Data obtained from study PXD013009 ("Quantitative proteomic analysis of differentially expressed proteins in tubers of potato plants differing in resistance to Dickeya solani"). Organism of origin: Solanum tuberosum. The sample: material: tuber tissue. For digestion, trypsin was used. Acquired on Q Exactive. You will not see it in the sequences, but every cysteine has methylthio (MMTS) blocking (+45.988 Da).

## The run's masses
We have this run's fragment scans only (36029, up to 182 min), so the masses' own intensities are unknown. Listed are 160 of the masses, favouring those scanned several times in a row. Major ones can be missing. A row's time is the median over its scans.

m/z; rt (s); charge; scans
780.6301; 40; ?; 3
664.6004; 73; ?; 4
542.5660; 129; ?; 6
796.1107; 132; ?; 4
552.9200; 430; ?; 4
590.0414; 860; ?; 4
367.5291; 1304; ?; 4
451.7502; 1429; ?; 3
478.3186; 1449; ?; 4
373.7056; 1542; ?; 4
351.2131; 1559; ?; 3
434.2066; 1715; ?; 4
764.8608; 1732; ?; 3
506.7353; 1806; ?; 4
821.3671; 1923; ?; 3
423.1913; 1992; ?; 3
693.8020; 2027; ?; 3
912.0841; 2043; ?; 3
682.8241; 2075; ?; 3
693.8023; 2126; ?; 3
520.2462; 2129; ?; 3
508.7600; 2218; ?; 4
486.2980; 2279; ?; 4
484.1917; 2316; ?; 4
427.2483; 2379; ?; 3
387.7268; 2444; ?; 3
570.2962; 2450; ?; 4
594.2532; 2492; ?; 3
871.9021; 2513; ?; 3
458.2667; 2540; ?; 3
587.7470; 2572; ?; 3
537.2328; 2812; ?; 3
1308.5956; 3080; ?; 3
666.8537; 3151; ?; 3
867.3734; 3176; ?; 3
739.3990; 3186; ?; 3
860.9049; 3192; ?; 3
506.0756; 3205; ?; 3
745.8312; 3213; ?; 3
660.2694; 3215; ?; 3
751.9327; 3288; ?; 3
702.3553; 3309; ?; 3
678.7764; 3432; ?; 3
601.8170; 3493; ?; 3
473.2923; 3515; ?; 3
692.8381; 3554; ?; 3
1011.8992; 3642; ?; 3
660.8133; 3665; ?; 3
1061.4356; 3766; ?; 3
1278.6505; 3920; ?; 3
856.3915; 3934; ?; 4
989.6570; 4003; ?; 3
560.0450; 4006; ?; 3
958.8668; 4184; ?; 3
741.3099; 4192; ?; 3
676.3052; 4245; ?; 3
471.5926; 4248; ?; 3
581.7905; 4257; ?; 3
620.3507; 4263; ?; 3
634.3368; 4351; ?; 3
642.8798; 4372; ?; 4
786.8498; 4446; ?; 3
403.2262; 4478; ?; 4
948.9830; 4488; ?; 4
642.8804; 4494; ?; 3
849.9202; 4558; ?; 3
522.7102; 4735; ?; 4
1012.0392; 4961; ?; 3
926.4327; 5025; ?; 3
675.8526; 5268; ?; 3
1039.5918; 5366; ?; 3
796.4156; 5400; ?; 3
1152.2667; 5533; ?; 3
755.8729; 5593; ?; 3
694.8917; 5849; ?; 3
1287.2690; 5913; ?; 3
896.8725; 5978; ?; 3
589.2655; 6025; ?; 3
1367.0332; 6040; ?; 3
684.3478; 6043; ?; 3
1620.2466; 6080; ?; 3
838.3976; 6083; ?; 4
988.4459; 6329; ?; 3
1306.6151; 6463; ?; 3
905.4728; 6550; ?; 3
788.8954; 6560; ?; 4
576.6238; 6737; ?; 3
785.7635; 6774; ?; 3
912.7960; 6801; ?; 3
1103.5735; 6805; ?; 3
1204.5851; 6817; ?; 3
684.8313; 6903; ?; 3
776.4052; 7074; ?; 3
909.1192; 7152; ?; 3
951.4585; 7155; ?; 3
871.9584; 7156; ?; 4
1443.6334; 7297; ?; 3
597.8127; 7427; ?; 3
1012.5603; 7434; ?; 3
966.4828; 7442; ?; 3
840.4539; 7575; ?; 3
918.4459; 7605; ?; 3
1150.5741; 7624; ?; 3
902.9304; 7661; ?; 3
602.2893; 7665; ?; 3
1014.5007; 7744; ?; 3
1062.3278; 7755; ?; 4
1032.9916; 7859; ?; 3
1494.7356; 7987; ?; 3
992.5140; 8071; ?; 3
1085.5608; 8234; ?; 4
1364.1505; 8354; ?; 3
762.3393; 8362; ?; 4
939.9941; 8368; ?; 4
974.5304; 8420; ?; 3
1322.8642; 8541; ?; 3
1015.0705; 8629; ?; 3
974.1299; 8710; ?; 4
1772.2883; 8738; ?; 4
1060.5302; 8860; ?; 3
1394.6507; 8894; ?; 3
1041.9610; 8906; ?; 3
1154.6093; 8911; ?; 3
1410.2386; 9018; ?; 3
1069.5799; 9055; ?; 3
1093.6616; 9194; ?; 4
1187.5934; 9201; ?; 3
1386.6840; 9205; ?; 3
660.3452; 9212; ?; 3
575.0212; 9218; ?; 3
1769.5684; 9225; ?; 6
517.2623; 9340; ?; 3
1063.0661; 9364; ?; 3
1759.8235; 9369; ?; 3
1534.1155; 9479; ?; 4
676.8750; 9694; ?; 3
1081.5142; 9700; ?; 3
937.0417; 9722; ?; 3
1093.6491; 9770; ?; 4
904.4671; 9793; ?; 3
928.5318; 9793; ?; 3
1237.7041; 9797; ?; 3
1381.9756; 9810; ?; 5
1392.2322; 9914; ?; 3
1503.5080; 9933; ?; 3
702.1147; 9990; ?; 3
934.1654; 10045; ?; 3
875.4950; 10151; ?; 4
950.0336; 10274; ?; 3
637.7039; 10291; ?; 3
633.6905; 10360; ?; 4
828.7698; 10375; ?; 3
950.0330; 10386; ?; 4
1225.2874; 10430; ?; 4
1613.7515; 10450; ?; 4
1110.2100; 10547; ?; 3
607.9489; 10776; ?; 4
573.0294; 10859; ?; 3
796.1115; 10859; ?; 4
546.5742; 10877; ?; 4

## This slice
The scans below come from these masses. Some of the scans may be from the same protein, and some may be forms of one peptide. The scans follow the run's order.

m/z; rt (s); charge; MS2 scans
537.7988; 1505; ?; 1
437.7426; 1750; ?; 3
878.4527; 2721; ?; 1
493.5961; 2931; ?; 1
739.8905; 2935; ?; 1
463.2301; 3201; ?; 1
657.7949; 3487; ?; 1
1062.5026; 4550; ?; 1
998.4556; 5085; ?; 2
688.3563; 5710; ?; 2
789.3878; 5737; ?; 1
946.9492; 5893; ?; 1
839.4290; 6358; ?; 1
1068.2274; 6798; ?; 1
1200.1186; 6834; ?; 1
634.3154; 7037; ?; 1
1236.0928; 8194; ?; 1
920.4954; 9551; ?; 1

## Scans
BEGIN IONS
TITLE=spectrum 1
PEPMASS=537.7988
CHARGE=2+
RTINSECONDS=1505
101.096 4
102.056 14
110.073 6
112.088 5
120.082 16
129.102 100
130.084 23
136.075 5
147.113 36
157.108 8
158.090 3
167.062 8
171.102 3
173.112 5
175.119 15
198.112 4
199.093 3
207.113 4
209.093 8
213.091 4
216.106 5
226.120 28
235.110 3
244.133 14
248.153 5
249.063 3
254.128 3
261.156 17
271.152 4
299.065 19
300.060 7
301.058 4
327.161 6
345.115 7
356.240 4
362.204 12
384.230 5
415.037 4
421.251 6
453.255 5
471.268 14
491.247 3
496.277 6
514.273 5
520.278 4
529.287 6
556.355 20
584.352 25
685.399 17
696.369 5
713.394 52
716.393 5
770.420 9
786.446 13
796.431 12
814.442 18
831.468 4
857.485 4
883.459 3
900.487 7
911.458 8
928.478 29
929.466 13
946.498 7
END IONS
Leading candidate: RNLSIETNK - confident, 99%
Fragment annotation: 147.113 = y1, 261.156 = y2, 362.204 = y3, 491.247 = y4, 271.152 = b2, 471.268 = b4, 584.352 = b5, 713.394 = b6, 814.442 = b7, 928.478 = b8, 129.102 = y1-H2O, 244.133 = y2-NH3, 900.487 = y8-H2O, 254.128 = b2-NH3, 453.255 = b4-H2O, 696.369 = b6-NH3, 796.431 = b7-H2O, 911.458 = b8-NH3, 356.240 = a3, 556.355 = a5, 685.399 = a6, 786.446 = a7, 529.287 = parent-NH3^2, 102.056 = imm. E, 112.088 = imm. R-NH3

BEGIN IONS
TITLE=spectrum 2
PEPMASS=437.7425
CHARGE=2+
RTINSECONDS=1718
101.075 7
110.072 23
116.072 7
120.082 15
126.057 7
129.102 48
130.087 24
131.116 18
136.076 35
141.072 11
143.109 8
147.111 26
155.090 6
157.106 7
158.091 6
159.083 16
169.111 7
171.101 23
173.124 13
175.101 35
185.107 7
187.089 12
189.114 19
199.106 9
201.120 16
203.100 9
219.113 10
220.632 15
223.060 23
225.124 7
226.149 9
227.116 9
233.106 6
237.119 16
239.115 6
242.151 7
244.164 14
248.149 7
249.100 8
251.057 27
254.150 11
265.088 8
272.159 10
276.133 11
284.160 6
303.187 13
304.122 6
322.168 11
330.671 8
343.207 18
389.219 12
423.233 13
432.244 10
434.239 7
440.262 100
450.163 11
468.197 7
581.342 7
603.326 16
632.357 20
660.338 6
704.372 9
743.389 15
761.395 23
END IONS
Leading candidate: LGTYPPAR - confident, 99%
Fragment annotation: 343.207 = y3, 440.262 = y4, 220.632 = y4^2, 603.326 = y5, 704.372 = y6, 761.395 = y7, 272.159 = b3, 158.091 = y1-NH3, 423.233 = y4-NH3, 743.389 = y7-H2O, 254.150 = b3-H2O, 244.164 = a3, 136.076 = imm. Y

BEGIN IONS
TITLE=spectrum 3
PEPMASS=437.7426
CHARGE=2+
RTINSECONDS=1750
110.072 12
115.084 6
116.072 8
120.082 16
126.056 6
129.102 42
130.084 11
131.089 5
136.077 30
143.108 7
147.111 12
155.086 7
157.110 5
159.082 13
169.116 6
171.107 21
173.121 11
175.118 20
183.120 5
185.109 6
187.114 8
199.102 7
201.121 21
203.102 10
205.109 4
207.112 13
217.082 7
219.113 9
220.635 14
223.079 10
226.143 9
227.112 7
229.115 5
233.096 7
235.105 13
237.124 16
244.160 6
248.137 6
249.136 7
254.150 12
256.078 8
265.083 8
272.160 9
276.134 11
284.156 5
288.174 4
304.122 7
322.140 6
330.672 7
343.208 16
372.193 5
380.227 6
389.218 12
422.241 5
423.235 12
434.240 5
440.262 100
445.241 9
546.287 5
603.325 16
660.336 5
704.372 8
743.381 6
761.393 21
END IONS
Same precursor as scan 2. The peaks in common include scan 2's b3, y3, y4, y4^2, y5, y6 and y7.
Leading candidate: LGTYPPAR - confident, 99%
Fragment annotation: 175.118 = y1, 343.208 = y3, 440.262 = y4, 220.635 = y4^2, 603.325 = y5, 704.372 = y6, 761.393 = y7, 272.160 = b3, 423.235 = y4-NH3, 743.381 = y7-H2O, 372.193 = y7-H2O^2, 254.150 = b3-H2O, 322.140 = int GTY, 136.077 = imm. Y

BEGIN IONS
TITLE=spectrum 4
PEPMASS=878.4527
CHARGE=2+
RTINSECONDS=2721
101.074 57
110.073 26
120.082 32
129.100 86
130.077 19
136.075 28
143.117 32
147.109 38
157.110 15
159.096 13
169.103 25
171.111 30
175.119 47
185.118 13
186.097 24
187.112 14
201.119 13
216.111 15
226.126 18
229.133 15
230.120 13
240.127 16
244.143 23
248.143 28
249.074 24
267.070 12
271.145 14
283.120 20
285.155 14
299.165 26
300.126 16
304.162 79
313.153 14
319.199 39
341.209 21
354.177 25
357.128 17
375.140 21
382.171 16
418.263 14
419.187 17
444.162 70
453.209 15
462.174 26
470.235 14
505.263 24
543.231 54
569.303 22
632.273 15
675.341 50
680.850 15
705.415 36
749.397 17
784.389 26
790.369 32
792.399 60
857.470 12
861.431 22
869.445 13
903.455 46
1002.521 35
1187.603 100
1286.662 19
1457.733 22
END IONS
Leading candidate: AVQGNVGQVLDQKDER - confident, 99%
Fragment annotation: 175.119 = y1, 304.162 = y2, 419.187 = y3, 675.341 = y5, 790.369 = y6, 903.455 = y7, 1002.521 = y8, 1187.603 = y10, 1286.662 = y11, 1457.733 = y13, 171.111 = b2, 470.235 = b5, 569.303 = b6, 784.389 = y14-H2O^2, 453.209 = b5-NH3, 143.117 = a2, 869.445 = parent-H2O^2, 285.155 = int VQG

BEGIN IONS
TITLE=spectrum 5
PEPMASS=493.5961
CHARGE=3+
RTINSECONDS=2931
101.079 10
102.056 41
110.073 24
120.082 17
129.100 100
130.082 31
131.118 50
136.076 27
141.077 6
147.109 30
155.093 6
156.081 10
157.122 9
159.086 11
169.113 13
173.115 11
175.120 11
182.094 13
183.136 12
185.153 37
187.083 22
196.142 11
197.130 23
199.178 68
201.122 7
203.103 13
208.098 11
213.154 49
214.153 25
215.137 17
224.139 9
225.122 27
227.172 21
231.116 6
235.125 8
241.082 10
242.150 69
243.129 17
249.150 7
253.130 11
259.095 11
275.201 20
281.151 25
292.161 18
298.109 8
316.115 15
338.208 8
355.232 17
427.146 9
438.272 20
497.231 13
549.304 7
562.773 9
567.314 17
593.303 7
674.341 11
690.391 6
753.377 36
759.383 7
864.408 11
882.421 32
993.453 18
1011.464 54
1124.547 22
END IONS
Leading candidate: IQIIEEGEEYKK - confident, 99%
Fragment annotation: 438.272 = y3, 567.314 = y4, 753.377 = y6, 882.421 = y7, 1011.464 = y8, 1124.547 = y9, 562.773 = y9^2, 242.150 = b2, 355.232 = b3, 549.304 = y4-H2O, 864.408 = y7-H2O, 993.453 = y8-H2O, 497.231 = y8-H2O^2, 674.341 = y11-H2O^2, 224.139 = b2-H2O, 225.122 = b2-NH3, 338.208 = b3-NH3, 214.153 = a2, 316.115 = int EEG, 102.056 = imm. E, 136.076 = imm. Y

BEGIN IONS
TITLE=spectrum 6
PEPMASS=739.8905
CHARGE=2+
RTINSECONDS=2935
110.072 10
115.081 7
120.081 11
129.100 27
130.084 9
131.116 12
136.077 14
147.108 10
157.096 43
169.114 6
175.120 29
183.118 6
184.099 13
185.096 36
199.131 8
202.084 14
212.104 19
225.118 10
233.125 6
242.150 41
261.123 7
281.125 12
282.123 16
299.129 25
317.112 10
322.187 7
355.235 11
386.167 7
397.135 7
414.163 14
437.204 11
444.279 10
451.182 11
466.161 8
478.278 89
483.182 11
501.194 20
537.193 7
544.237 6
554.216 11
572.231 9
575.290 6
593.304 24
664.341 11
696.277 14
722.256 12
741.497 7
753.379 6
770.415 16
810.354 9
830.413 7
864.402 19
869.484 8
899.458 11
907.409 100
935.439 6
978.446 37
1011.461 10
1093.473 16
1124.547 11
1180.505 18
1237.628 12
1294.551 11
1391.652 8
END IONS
Same neutral mass as scan 5, at another charge and at about the same time. The peaks in common include that scan's b2, b3, y6, y8 and y9.
Leading candidate: IQIIEEGEEYKK - fairly confident, 90%
Fragment annotation: 753.379 = y6, 1011.461 = y8, 1124.547 = y9, 1237.628 = y10, 242.150 = b2, 355.235 = b3, 130.084 = y1-NH3, 864.402 = y7-H2O, 136.077 = imm. Y

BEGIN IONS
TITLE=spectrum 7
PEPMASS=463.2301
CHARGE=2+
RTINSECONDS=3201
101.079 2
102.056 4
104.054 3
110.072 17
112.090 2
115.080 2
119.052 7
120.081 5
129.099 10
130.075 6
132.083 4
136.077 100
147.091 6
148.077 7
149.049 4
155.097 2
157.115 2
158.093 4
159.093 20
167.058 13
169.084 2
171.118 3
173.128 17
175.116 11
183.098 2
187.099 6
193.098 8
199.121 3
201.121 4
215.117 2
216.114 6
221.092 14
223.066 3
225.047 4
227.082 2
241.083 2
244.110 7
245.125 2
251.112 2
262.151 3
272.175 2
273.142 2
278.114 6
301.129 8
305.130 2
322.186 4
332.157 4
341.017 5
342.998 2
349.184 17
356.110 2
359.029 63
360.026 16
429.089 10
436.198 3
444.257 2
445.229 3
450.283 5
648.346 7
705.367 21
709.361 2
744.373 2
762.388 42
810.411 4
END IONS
Leading candidate: YGGWLSSR - confident, 99%
Fragment annotation: 175.116 = y1, 262.151 = y2, 349.184 = y3, 648.346 = y5, 705.367 = y6, 762.388 = y7, 221.092 = b2, 278.114 = b3, 158.093 = y1-NH3, 245.125 = y2-NH3, 332.157 = y3-NH3, 444.257 = y4-H2O, 744.373 = y7-H2O, 193.098 = a2, 173.128 = int LS-CO, 201.121 = int LS, 216.114 = int GW-CO, 244.110 = int GW, 301.129 = int GGW, 136.077 = imm. Y, 159.093 = imm. W

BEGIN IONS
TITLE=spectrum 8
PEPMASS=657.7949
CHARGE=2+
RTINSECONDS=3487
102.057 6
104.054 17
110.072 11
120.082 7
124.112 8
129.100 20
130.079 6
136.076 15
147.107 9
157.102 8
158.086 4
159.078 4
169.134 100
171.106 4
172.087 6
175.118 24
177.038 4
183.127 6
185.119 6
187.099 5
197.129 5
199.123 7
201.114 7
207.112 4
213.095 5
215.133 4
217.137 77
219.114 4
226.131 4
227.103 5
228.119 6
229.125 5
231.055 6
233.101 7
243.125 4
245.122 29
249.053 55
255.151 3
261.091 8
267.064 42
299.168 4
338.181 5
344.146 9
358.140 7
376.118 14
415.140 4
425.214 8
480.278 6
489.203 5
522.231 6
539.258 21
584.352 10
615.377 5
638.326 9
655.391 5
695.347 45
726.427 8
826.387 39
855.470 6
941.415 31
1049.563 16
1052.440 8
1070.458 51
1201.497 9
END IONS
Leading candidate: LMEDMGVNSYR - confident, 99%
Fragment annotation: 175.118 = y1, 338.181 = y2, 425.214 = y3, 539.258 = y4, 638.326 = y5, 695.347 = y6, 826.387 = y7, 941.415 = y8, 1070.458 = y9, 1201.497 = y10, 489.203 = b4, 522.231 = y4-NH3, 1052.440 = y9-H2O, 217.137 = a2, 261.091 = int ME, 376.118 = int MED, 104.054 = imm. M, 136.076 = imm. Y

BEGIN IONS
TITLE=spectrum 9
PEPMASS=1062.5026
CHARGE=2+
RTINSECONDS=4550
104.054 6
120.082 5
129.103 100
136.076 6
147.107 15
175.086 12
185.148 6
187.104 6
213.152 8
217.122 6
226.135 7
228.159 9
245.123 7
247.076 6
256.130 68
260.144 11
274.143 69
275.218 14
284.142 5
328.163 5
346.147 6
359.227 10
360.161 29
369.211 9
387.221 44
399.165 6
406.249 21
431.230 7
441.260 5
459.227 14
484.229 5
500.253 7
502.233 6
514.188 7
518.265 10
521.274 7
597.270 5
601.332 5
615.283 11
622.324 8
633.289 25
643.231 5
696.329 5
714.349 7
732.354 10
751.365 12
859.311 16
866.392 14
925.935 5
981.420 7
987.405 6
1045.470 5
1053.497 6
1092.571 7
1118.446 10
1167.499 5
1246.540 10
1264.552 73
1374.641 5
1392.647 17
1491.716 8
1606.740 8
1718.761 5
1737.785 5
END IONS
Leading candidate: SSVLMDVKPWDDETDMKK - confident, 99%
Fragment annotation: 406.249 = y3, 521.274 = y4, 622.324 = y5, 751.365 = y6, 866.392 = y7, 981.420 = y8, 1167.499 = y9, 1264.552 = y10, 1392.647 = y11, 1491.716 = y12, 1606.740 = y13, 1737.785 = y14, 925.935 = y15^2, 274.143 = b3, 387.221 = b4, 518.265 = b5, 633.289 = b6, 732.354 = b7, 1718.761 = b15, 129.103 = y1-H2O, 1246.540 = y10-H2O, 1374.641 = y11-H2O, 256.130 = b3-H2O, 369.211 = b4-H2O, 500.253 = b5-H2O, 615.283 = b6-H2O, 714.349 = b7-H2O, 359.227 = a4, 1053.497 = parent-H2O^2, 247.076 = int MD, 260.144 = int MK, 360.161 = int LMD, 399.165 = int PWD, 431.230 = int SVLM, 459.227 = int VLMD, 104.054 = imm. M

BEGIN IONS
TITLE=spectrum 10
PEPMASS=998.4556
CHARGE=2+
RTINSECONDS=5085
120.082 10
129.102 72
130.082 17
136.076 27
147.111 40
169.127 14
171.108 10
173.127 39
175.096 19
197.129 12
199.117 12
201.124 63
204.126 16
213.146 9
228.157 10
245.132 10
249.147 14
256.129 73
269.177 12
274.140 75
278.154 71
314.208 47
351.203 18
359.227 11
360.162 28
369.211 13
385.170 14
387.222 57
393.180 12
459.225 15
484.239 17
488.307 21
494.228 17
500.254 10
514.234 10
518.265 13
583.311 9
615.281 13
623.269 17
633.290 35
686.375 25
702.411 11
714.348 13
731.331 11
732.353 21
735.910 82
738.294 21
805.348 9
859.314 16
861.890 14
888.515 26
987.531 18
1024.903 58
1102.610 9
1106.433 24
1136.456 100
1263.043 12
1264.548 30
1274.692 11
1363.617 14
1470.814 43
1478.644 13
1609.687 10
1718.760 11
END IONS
Against scan 9, the neutral mass is about 128.09 Da lighter. Shared peaks include that scan's b3, b4, b5, b6, b7 and b15. Moved by the same mass: that scan's y3 to 278.154 (y2 here), y4 to 393.180 (y3 here), y5 to 494.228 (y4 here), y6 to 623.269 (y5 here), y7 to 738.294 (y6 here).
Leading candidate: SSVLMDVKPWDDETDMK - confident, 99%
Fragment annotation: 147.111 = y1, 278.154 = y2, 393.180 = y3, 494.228 = y4, 623.269 = y5, 738.294 = y6, 1136.456 = y9, 1264.548 = y10, 1363.617 = y11, 1478.644 = y12, 1609.687 = y13, 805.348 = y13^2, 861.890 = y14^2, 274.140 = b3, 387.222 = b4, 518.265 = b5, 633.290 = b6, 732.353 = b7, 1718.760 = b15, 129.102 = y1-H2O, 256.129 = b3-H2O, 369.211 = b4-H2O, 500.254 = b5-H2O, 615.281 = b6-H2O, 714.348 = b7-H2O, 359.227 = a4, 245.132 = int LM, 459.225 = int VLMD

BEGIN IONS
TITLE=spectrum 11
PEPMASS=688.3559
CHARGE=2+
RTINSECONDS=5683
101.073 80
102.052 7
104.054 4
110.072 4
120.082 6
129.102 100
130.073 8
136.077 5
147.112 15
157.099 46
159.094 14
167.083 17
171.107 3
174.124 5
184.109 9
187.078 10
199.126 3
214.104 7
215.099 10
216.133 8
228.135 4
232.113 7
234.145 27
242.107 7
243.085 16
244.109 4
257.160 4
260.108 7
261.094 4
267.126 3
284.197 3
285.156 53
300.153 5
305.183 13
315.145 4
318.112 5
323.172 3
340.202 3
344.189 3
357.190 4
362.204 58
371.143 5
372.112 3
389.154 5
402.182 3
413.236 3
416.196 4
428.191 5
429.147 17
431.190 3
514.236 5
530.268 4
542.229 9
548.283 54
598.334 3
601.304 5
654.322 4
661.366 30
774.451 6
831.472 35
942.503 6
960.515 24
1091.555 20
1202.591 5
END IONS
Leading candidate: GVQMEGLLWGASK - confident, 99%
Fragment annotation: 147.112 = y1, 234.145 = y2, 305.183 = y3, 362.204 = y4, 548.283 = y5, 661.366 = y6, 774.451 = y7, 831.472 = y8, 960.515 = y9, 1091.555 = y10, 157.099 = b2, 285.156 = b3, 416.196 = b4, 216.133 = y2-H2O, 344.189 = y4-H2O, 530.268 = y5-H2O, 942.503 = y9-H2O, 1202.591 = y11-NH3, 601.304 = y11-H2O^2, 129.102 = a2, 257.160 = a3, 228.135 = int VQ, 232.113 = int QM-CO, 244.109 = int WG, 260.108 = int QM, 284.197 = int GLL, 300.153 = int EGL, 315.145 = int WGA, 318.112 = int MEG, 357.190 = int LWG, 104.054 = imm. M, 159.094 = imm. W

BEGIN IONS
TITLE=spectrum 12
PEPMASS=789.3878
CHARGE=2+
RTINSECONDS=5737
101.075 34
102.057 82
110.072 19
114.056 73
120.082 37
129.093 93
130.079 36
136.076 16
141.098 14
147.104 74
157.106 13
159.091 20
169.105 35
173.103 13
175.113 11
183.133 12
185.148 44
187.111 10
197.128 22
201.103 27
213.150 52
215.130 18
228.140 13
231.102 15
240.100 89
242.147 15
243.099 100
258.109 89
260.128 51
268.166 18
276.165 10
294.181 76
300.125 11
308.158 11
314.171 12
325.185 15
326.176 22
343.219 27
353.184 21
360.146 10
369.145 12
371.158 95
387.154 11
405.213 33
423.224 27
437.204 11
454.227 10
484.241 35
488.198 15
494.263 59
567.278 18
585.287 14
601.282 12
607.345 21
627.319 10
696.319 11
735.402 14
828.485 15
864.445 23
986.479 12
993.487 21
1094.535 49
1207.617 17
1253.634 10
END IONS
Leading candidate: (ac)-AEQLTEEQIAEFK - confident, 99%
Fragment annotation: 294.181 = y2, 423.224 = y3, 494.263 = y4, 607.345 = y5, 735.402 = y6, 864.445 = y7, 993.487 = y8, 1094.535 = y9, 1207.617 = y10, 114.056 = b1, 243.099 = b2, 371.158 = b3, 484.241 = b4, 585.287 = b5, 405.213 = y3-H2O, 567.278 = b5-H2O, 696.319 = b6-H2O, 314.171 = int IAE, 387.154 = int EEQ, 488.198 = int TEEQ, 120.082 = imm. F

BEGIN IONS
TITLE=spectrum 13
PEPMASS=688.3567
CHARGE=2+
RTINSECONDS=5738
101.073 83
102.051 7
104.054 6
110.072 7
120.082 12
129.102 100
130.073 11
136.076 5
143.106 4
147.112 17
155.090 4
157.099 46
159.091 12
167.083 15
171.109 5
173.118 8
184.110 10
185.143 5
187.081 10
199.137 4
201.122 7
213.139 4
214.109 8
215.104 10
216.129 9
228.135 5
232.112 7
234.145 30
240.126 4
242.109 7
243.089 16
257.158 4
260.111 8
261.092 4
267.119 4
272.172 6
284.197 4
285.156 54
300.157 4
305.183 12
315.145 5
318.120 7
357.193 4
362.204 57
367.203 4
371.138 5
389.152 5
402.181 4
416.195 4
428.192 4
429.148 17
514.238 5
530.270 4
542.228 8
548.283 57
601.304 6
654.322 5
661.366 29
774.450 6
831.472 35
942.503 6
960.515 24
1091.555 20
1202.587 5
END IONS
The same precursor as scan 11. The peaks in common include scan 11's y3, y4, y5, y6, y7, y8, y9 and y10.
Leading candidate: GVQMEGLLWGASK - confident, 99%
Fragment annotation: 147.112 = y1, 234.145 = y2, 305.183 = y3, 362.204 = y4, 548.283 = y5, 661.366 = y6, 774.450 = y7, 831.472 = y8, 960.515 = y9, 1091.555 = y10, 157.099 = b2, 285.156 = b3, 416.195 = b4, 530.270 = y5-H2O, 942.503 = y9-H2O, 1202.587 = y11-NH3, 601.304 = y11-H2O^2, 129.102 = a2, 257.158 = a3, 228.135 = int VQ, 261.092 = int ME, 284.197 = int GLL, 300.157 = int EGL, 315.145 = int WGA, 357.193 = int LWG, 371.138 = int QME-H2O, 389.152 = int QME, 104.054 = imm. M, 159.091 = imm. W

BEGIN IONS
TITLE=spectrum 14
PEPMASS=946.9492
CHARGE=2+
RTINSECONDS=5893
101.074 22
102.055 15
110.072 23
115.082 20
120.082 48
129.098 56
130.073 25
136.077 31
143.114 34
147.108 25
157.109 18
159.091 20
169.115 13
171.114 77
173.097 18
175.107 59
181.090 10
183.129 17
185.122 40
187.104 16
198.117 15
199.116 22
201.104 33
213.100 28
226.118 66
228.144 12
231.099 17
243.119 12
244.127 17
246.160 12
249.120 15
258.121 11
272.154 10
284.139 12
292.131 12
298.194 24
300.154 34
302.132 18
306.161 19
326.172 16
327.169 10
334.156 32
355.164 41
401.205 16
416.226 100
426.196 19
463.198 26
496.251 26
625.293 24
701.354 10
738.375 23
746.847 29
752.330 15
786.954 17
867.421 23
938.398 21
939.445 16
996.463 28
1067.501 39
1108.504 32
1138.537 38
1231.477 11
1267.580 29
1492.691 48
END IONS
Leading candidate: VAETPQEAAEEIESYAR - confident, 99%
Fragment annotation: 496.251 = y4, 625.293 = y5, 738.375 = y6, 867.421 = y7, 996.463 = y8, 1067.501 = y9, 1138.537 = y10, 1267.580 = y11, 1492.691 = y13, 746.847 = y13^2, 171.114 = b2, 300.154 = b3, 401.205 = b4, 157.109 = y1-H2O, 228.144 = y2-H2O, 302.132 = int AET, 426.196 = int PQEA, 102.055 = imm. E, 136.077 = imm. Y

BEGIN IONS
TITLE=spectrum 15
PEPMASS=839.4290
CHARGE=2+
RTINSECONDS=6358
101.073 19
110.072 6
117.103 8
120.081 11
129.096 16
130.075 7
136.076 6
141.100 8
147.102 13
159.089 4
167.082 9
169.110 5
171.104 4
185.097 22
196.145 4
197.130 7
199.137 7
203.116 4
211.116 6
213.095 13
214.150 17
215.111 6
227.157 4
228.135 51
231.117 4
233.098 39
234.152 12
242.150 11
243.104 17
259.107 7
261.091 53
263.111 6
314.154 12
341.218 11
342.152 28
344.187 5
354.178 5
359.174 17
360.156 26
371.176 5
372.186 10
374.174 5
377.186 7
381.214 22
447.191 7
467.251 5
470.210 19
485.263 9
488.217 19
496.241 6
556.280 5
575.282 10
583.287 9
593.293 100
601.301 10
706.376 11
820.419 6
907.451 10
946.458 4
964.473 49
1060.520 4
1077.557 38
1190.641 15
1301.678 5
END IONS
Leading candidate: EMVQILGSNLPDFSK - confident, 99%
Fragment annotation: 381.214 = y3, 496.241 = y4, 593.293 = y5, 706.376 = y6, 820.419 = y7, 907.451 = y8, 964.473 = y9, 1077.557 = y10, 1190.641 = y11, 261.091 = b2, 360.156 = b3, 488.217 = b4, 601.301 = b5, 575.282 = y5-H2O, 946.458 = y9-H2O, 1301.678 = y12-NH3, 342.152 = b3-H2O, 470.210 = b4-H2O, 583.287 = b5-H2O, 233.098 = a2, 228.135 = int VQ, 231.117 = int MV, 242.150 = int QI, 341.218 = int VQI, 359.174 = int MVQ, 372.186 = int LGSN, 447.191 = int PDFS, 120.081 = imm. F

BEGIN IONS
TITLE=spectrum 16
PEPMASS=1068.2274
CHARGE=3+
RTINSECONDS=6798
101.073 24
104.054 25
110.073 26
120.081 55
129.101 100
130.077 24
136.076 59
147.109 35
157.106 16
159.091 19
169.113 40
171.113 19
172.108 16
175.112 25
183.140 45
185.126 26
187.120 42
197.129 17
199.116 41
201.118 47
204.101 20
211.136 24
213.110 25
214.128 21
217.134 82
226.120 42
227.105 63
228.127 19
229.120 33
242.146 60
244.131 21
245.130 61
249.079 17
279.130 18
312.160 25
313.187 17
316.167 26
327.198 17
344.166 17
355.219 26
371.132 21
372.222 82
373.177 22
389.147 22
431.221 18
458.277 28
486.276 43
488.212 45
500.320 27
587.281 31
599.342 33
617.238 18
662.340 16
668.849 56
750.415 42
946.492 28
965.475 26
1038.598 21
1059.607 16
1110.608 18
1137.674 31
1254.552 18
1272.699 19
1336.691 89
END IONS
Leading candidate: MLAGLLKPDVVEGSDIDIPEFNVSYKPQK - fairly confident, 90%
Fragment annotation: 372.222 = y3, 500.320 = y4, 750.415 = y6, 1110.608 = y9, 1336.691 = y11, 668.849 = y11^2, 245.130 = b2, 316.167 = b3, 486.276 = b5, 1038.598 = b10, 1137.674 = b11, 129.101 = y1-H2O, 242.146 = y4-NH3^2, 946.492 = y8-NH3, 355.219 = b7-H2O^2, 217.134 = a2, 458.277 = a5, 488.212 = int PEFN, 587.281 = int PEFNV, 104.054 = imm. M, 120.081 = imm. F, 136.076 = imm. Y

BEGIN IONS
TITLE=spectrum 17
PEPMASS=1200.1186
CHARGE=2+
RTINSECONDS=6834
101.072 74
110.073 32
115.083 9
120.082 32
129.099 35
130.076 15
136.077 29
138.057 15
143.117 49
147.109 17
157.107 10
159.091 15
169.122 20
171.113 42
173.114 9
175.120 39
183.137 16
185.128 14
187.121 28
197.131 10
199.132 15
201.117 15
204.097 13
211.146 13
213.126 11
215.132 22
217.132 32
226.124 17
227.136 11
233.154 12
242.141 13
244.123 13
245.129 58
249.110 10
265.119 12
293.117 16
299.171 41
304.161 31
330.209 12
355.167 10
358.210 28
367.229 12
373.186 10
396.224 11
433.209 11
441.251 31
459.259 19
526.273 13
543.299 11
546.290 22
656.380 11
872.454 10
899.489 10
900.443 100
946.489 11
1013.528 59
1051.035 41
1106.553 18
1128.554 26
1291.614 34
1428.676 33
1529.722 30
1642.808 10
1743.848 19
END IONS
Leading candidate: GIQPFITLTHYDIPQELEER - confident, 99%
Fragment annotation: 175.120 = y1, 304.161 = y2, 433.209 = y3, 546.290 = y4, 900.443 = y7, 1013.528 = y8, 1128.554 = y9, 1291.614 = y10, 1428.676 = y11, 1529.722 = y12, 1642.808 = y13, 1743.848 = y14, 1051.035 = y17^2, 171.113 = b2, 299.171 = b3, 396.224 = b4, 543.299 = b5, 656.380 = b6, 157.107 = y1-H2O, 1106.553 = y18-NH3^2, 526.273 = b5-NH3, 143.117 = a2, 211.146 = int IP, 217.132 = int PF-CO, 245.129 = int PF, 358.210 = int PFI, 373.186 = int QPF, 459.259 = int PFIT, 101.072 = imm. Q, 110.073 = imm. H, 120.082 = imm. F, 136.077 = imm. Y

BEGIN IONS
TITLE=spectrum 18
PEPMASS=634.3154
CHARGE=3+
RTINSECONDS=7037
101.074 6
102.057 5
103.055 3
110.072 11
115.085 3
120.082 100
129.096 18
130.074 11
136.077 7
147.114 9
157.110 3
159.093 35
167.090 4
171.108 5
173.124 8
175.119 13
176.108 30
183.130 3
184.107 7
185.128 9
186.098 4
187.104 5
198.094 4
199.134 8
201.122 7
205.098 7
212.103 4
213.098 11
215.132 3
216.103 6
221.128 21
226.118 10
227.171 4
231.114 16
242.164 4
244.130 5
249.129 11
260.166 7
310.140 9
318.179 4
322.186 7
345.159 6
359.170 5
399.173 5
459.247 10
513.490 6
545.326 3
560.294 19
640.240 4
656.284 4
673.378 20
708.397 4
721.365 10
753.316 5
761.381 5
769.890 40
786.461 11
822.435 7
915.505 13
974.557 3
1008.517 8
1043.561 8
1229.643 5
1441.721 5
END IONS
Leading candidate: FTNPPDWQEILTHFR - confident, 99%
Fragment annotation: 175.119 = y1, 322.186 = y2, 459.247 = y3, 560.294 = y4, 673.378 = y5, 786.461 = y6, 915.505 = y7, 1043.561 = y8, 1229.643 = y9, 1441.721 = y11, 721.365 = y11^2, 769.890 = y12^2, 761.381 = y12-NH3^2, 231.114 = b2-H2O, 345.159 = b3-H2O, 221.128 = a2, 184.107 = int NP-CO, 212.103 = int NP, 310.140 = int PPD, 753.316 = int PPDWQE, 110.072 = imm. H, 120.082 = imm. F, 159.093 = imm. W

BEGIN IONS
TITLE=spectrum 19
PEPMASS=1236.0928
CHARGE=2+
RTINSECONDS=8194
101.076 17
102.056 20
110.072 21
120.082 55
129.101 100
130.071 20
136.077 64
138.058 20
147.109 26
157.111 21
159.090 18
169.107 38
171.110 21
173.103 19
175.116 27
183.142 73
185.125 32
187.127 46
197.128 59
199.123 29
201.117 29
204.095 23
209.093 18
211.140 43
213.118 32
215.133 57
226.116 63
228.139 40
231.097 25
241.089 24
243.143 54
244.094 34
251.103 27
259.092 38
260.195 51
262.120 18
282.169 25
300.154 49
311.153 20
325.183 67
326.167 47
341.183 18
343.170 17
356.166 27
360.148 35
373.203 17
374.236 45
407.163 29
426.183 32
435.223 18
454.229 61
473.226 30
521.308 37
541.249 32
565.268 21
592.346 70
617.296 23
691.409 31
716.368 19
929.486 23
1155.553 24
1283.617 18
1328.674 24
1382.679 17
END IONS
Leading candidate: LTEEPINEYVQSCDIVAFNKI - fairly confident, 90%
Fragment annotation: 260.195 = y2, 374.236 = y3, 521.308 = y4, 592.346 = y5, 691.409 = y6, 1155.553 = y10, 1283.617 = y11, 1382.679 = y12, 473.226 = b4, 197.128 = b2-H2O, 326.167 = b3-H2O, 454.229 = int EPIN, 617.296 = int PINEY, 102.056 = imm. E, 120.082 = imm. F, 136.077 = imm. Y

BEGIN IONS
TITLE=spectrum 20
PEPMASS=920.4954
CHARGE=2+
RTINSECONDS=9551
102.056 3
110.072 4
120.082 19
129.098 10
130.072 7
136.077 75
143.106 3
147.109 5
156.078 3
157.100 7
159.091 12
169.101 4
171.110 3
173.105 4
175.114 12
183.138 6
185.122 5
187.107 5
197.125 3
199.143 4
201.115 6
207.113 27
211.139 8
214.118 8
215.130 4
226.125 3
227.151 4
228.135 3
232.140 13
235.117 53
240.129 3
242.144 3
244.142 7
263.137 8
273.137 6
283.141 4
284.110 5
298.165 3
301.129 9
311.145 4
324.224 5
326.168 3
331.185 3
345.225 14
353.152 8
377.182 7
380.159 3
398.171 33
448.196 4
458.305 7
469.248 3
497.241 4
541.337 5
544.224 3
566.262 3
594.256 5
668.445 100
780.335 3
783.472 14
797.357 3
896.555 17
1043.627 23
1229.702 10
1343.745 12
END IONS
Leading candidate: SFYVNWFLDPIILGR - confident, 99%
Fragment annotation: 232.140 = y2, 345.225 = y3, 458.305 = y4, 668.445 = y6, 783.472 = y7, 896.555 = y8, 1043.627 = y9, 1229.702 = y10, 1343.745 = y11, 398.171 = b3, 497.241 = b4, 797.357 = b6, 380.159 = b3-H2O, 594.256 = b5-NH3, 780.335 = b6-NH3, 207.113 = a2, 214.118 = int VN, 263.137 = int YV, 273.137 = int NW-CO, 301.129 = int NW, 377.182 = int YVN, 448.196 = int NWF, 120.082 = imm. F, 136.077 = imm. Y, 159.091 = imm. W

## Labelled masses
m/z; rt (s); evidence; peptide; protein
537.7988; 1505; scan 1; RNLSIETNK; Clathrin light chain (A0ABQ7VQ63)
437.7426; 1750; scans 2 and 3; LGTYPPAR; Beta-glucosidase (A0ABQ7VU74)
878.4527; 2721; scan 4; AVQGNVGQVLDQKDER; ABC transporter E family member 2 (A0ABQ7U7A4)
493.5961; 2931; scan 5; IQIIEEGEEYKK; Clathrin light chain (A0ABQ7VQ63)
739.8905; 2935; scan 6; IQIIEEGEEYKK; Clathrin light chain (A0ABQ7VQ63)
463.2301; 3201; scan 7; YGGWLSSR; Beta-glucosidase (A0ABQ7VU74)
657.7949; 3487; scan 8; LMEDMGVNSYR; Beta-glucosidase (A0ABQ7VU74)
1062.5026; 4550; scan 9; SSVLMDVKPWDDETDMKK; Translation elongation factor EF1B beta/delta subunit guanine nucleotide exchange domain-containing protein (A0ABQ7W954)
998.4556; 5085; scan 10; SSVLMDVKPWDDETDMK; Translation elongation factor EF1B beta/delta subunit guanine nucleotide exchange domain-containing protein (A0ABQ7W954)
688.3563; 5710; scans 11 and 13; GVQMEGLLWGASK; Translation elongation factor EF1B beta/delta subunit guanine nucleotide exchange domain-containing protein (A0ABQ7W954)
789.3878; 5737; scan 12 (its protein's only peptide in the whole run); (ac)-AEQLTEEQIAEFK; PCM1 (rests on one peptide)
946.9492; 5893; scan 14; VAETPQEAAEEIESYAR; ABC transporter E family member 2 (A0ABQ7U7A4)
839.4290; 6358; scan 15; EMVQILGSNLPDFSK; Beta-glucosidase (A0ABQ7VU74)
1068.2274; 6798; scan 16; MLAGLLKPDVVEGSDIDIPEFNVSYKPQK; ABC transporter E family member 2 (A0ABQ7U7A4)
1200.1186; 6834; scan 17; GIQPFITLTHYDIPQELEER; Beta-glucosidase (A0ABQ7VU74)
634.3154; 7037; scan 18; FTNPPDWQEILTHFR; ABC transporter E family member 2 (A0ABQ7U7A4)
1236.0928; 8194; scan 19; LTEEPINEYVQSCDIVAFNKI; Translation elongation factor EF1B beta/delta subunit guanine nucleotide exchange domain-containing protein (A0ABQ7W954)
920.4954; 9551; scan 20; SFYVNWFLDPIILGR; Beta-glucosidase (A0ABQ7VU74)

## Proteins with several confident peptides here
- Scans 1, 5 and 6: 2 peptides of Clathrin light chain (KY290_014579, A0ABQ7VQ63). These scans cover residues 152-163 and 169-177 of its 330 residues.
- Scans 2, 3, 7, 8, 15, 17 and 20: 6 peptides of Beta-glucosidase (KY290_016058, A0ABQ7VU74). These scans cover residues 34-48, 52-66, 277-287, 323-350 and 389-396 of its 695 residues.
- Scans 4, 14, 16 and 18: 4 peptides of ABC transporter E family member 2 (KY290_030790, A0ABQ7U7A4). These scans cover residues 134-148, 179-194, 333-349 and 393-421 of its 605 residues.
- Scans 9, 10, 11, 13 and 19: 4 peptides of Translation elongation factor EF1B beta/delta subunit guanine nucleotide exchange domain-containing protein (KY290_008702, A0ABQ7W954). These scans cover residues 139-156, 163-175 and 207-227 of its 227 residues.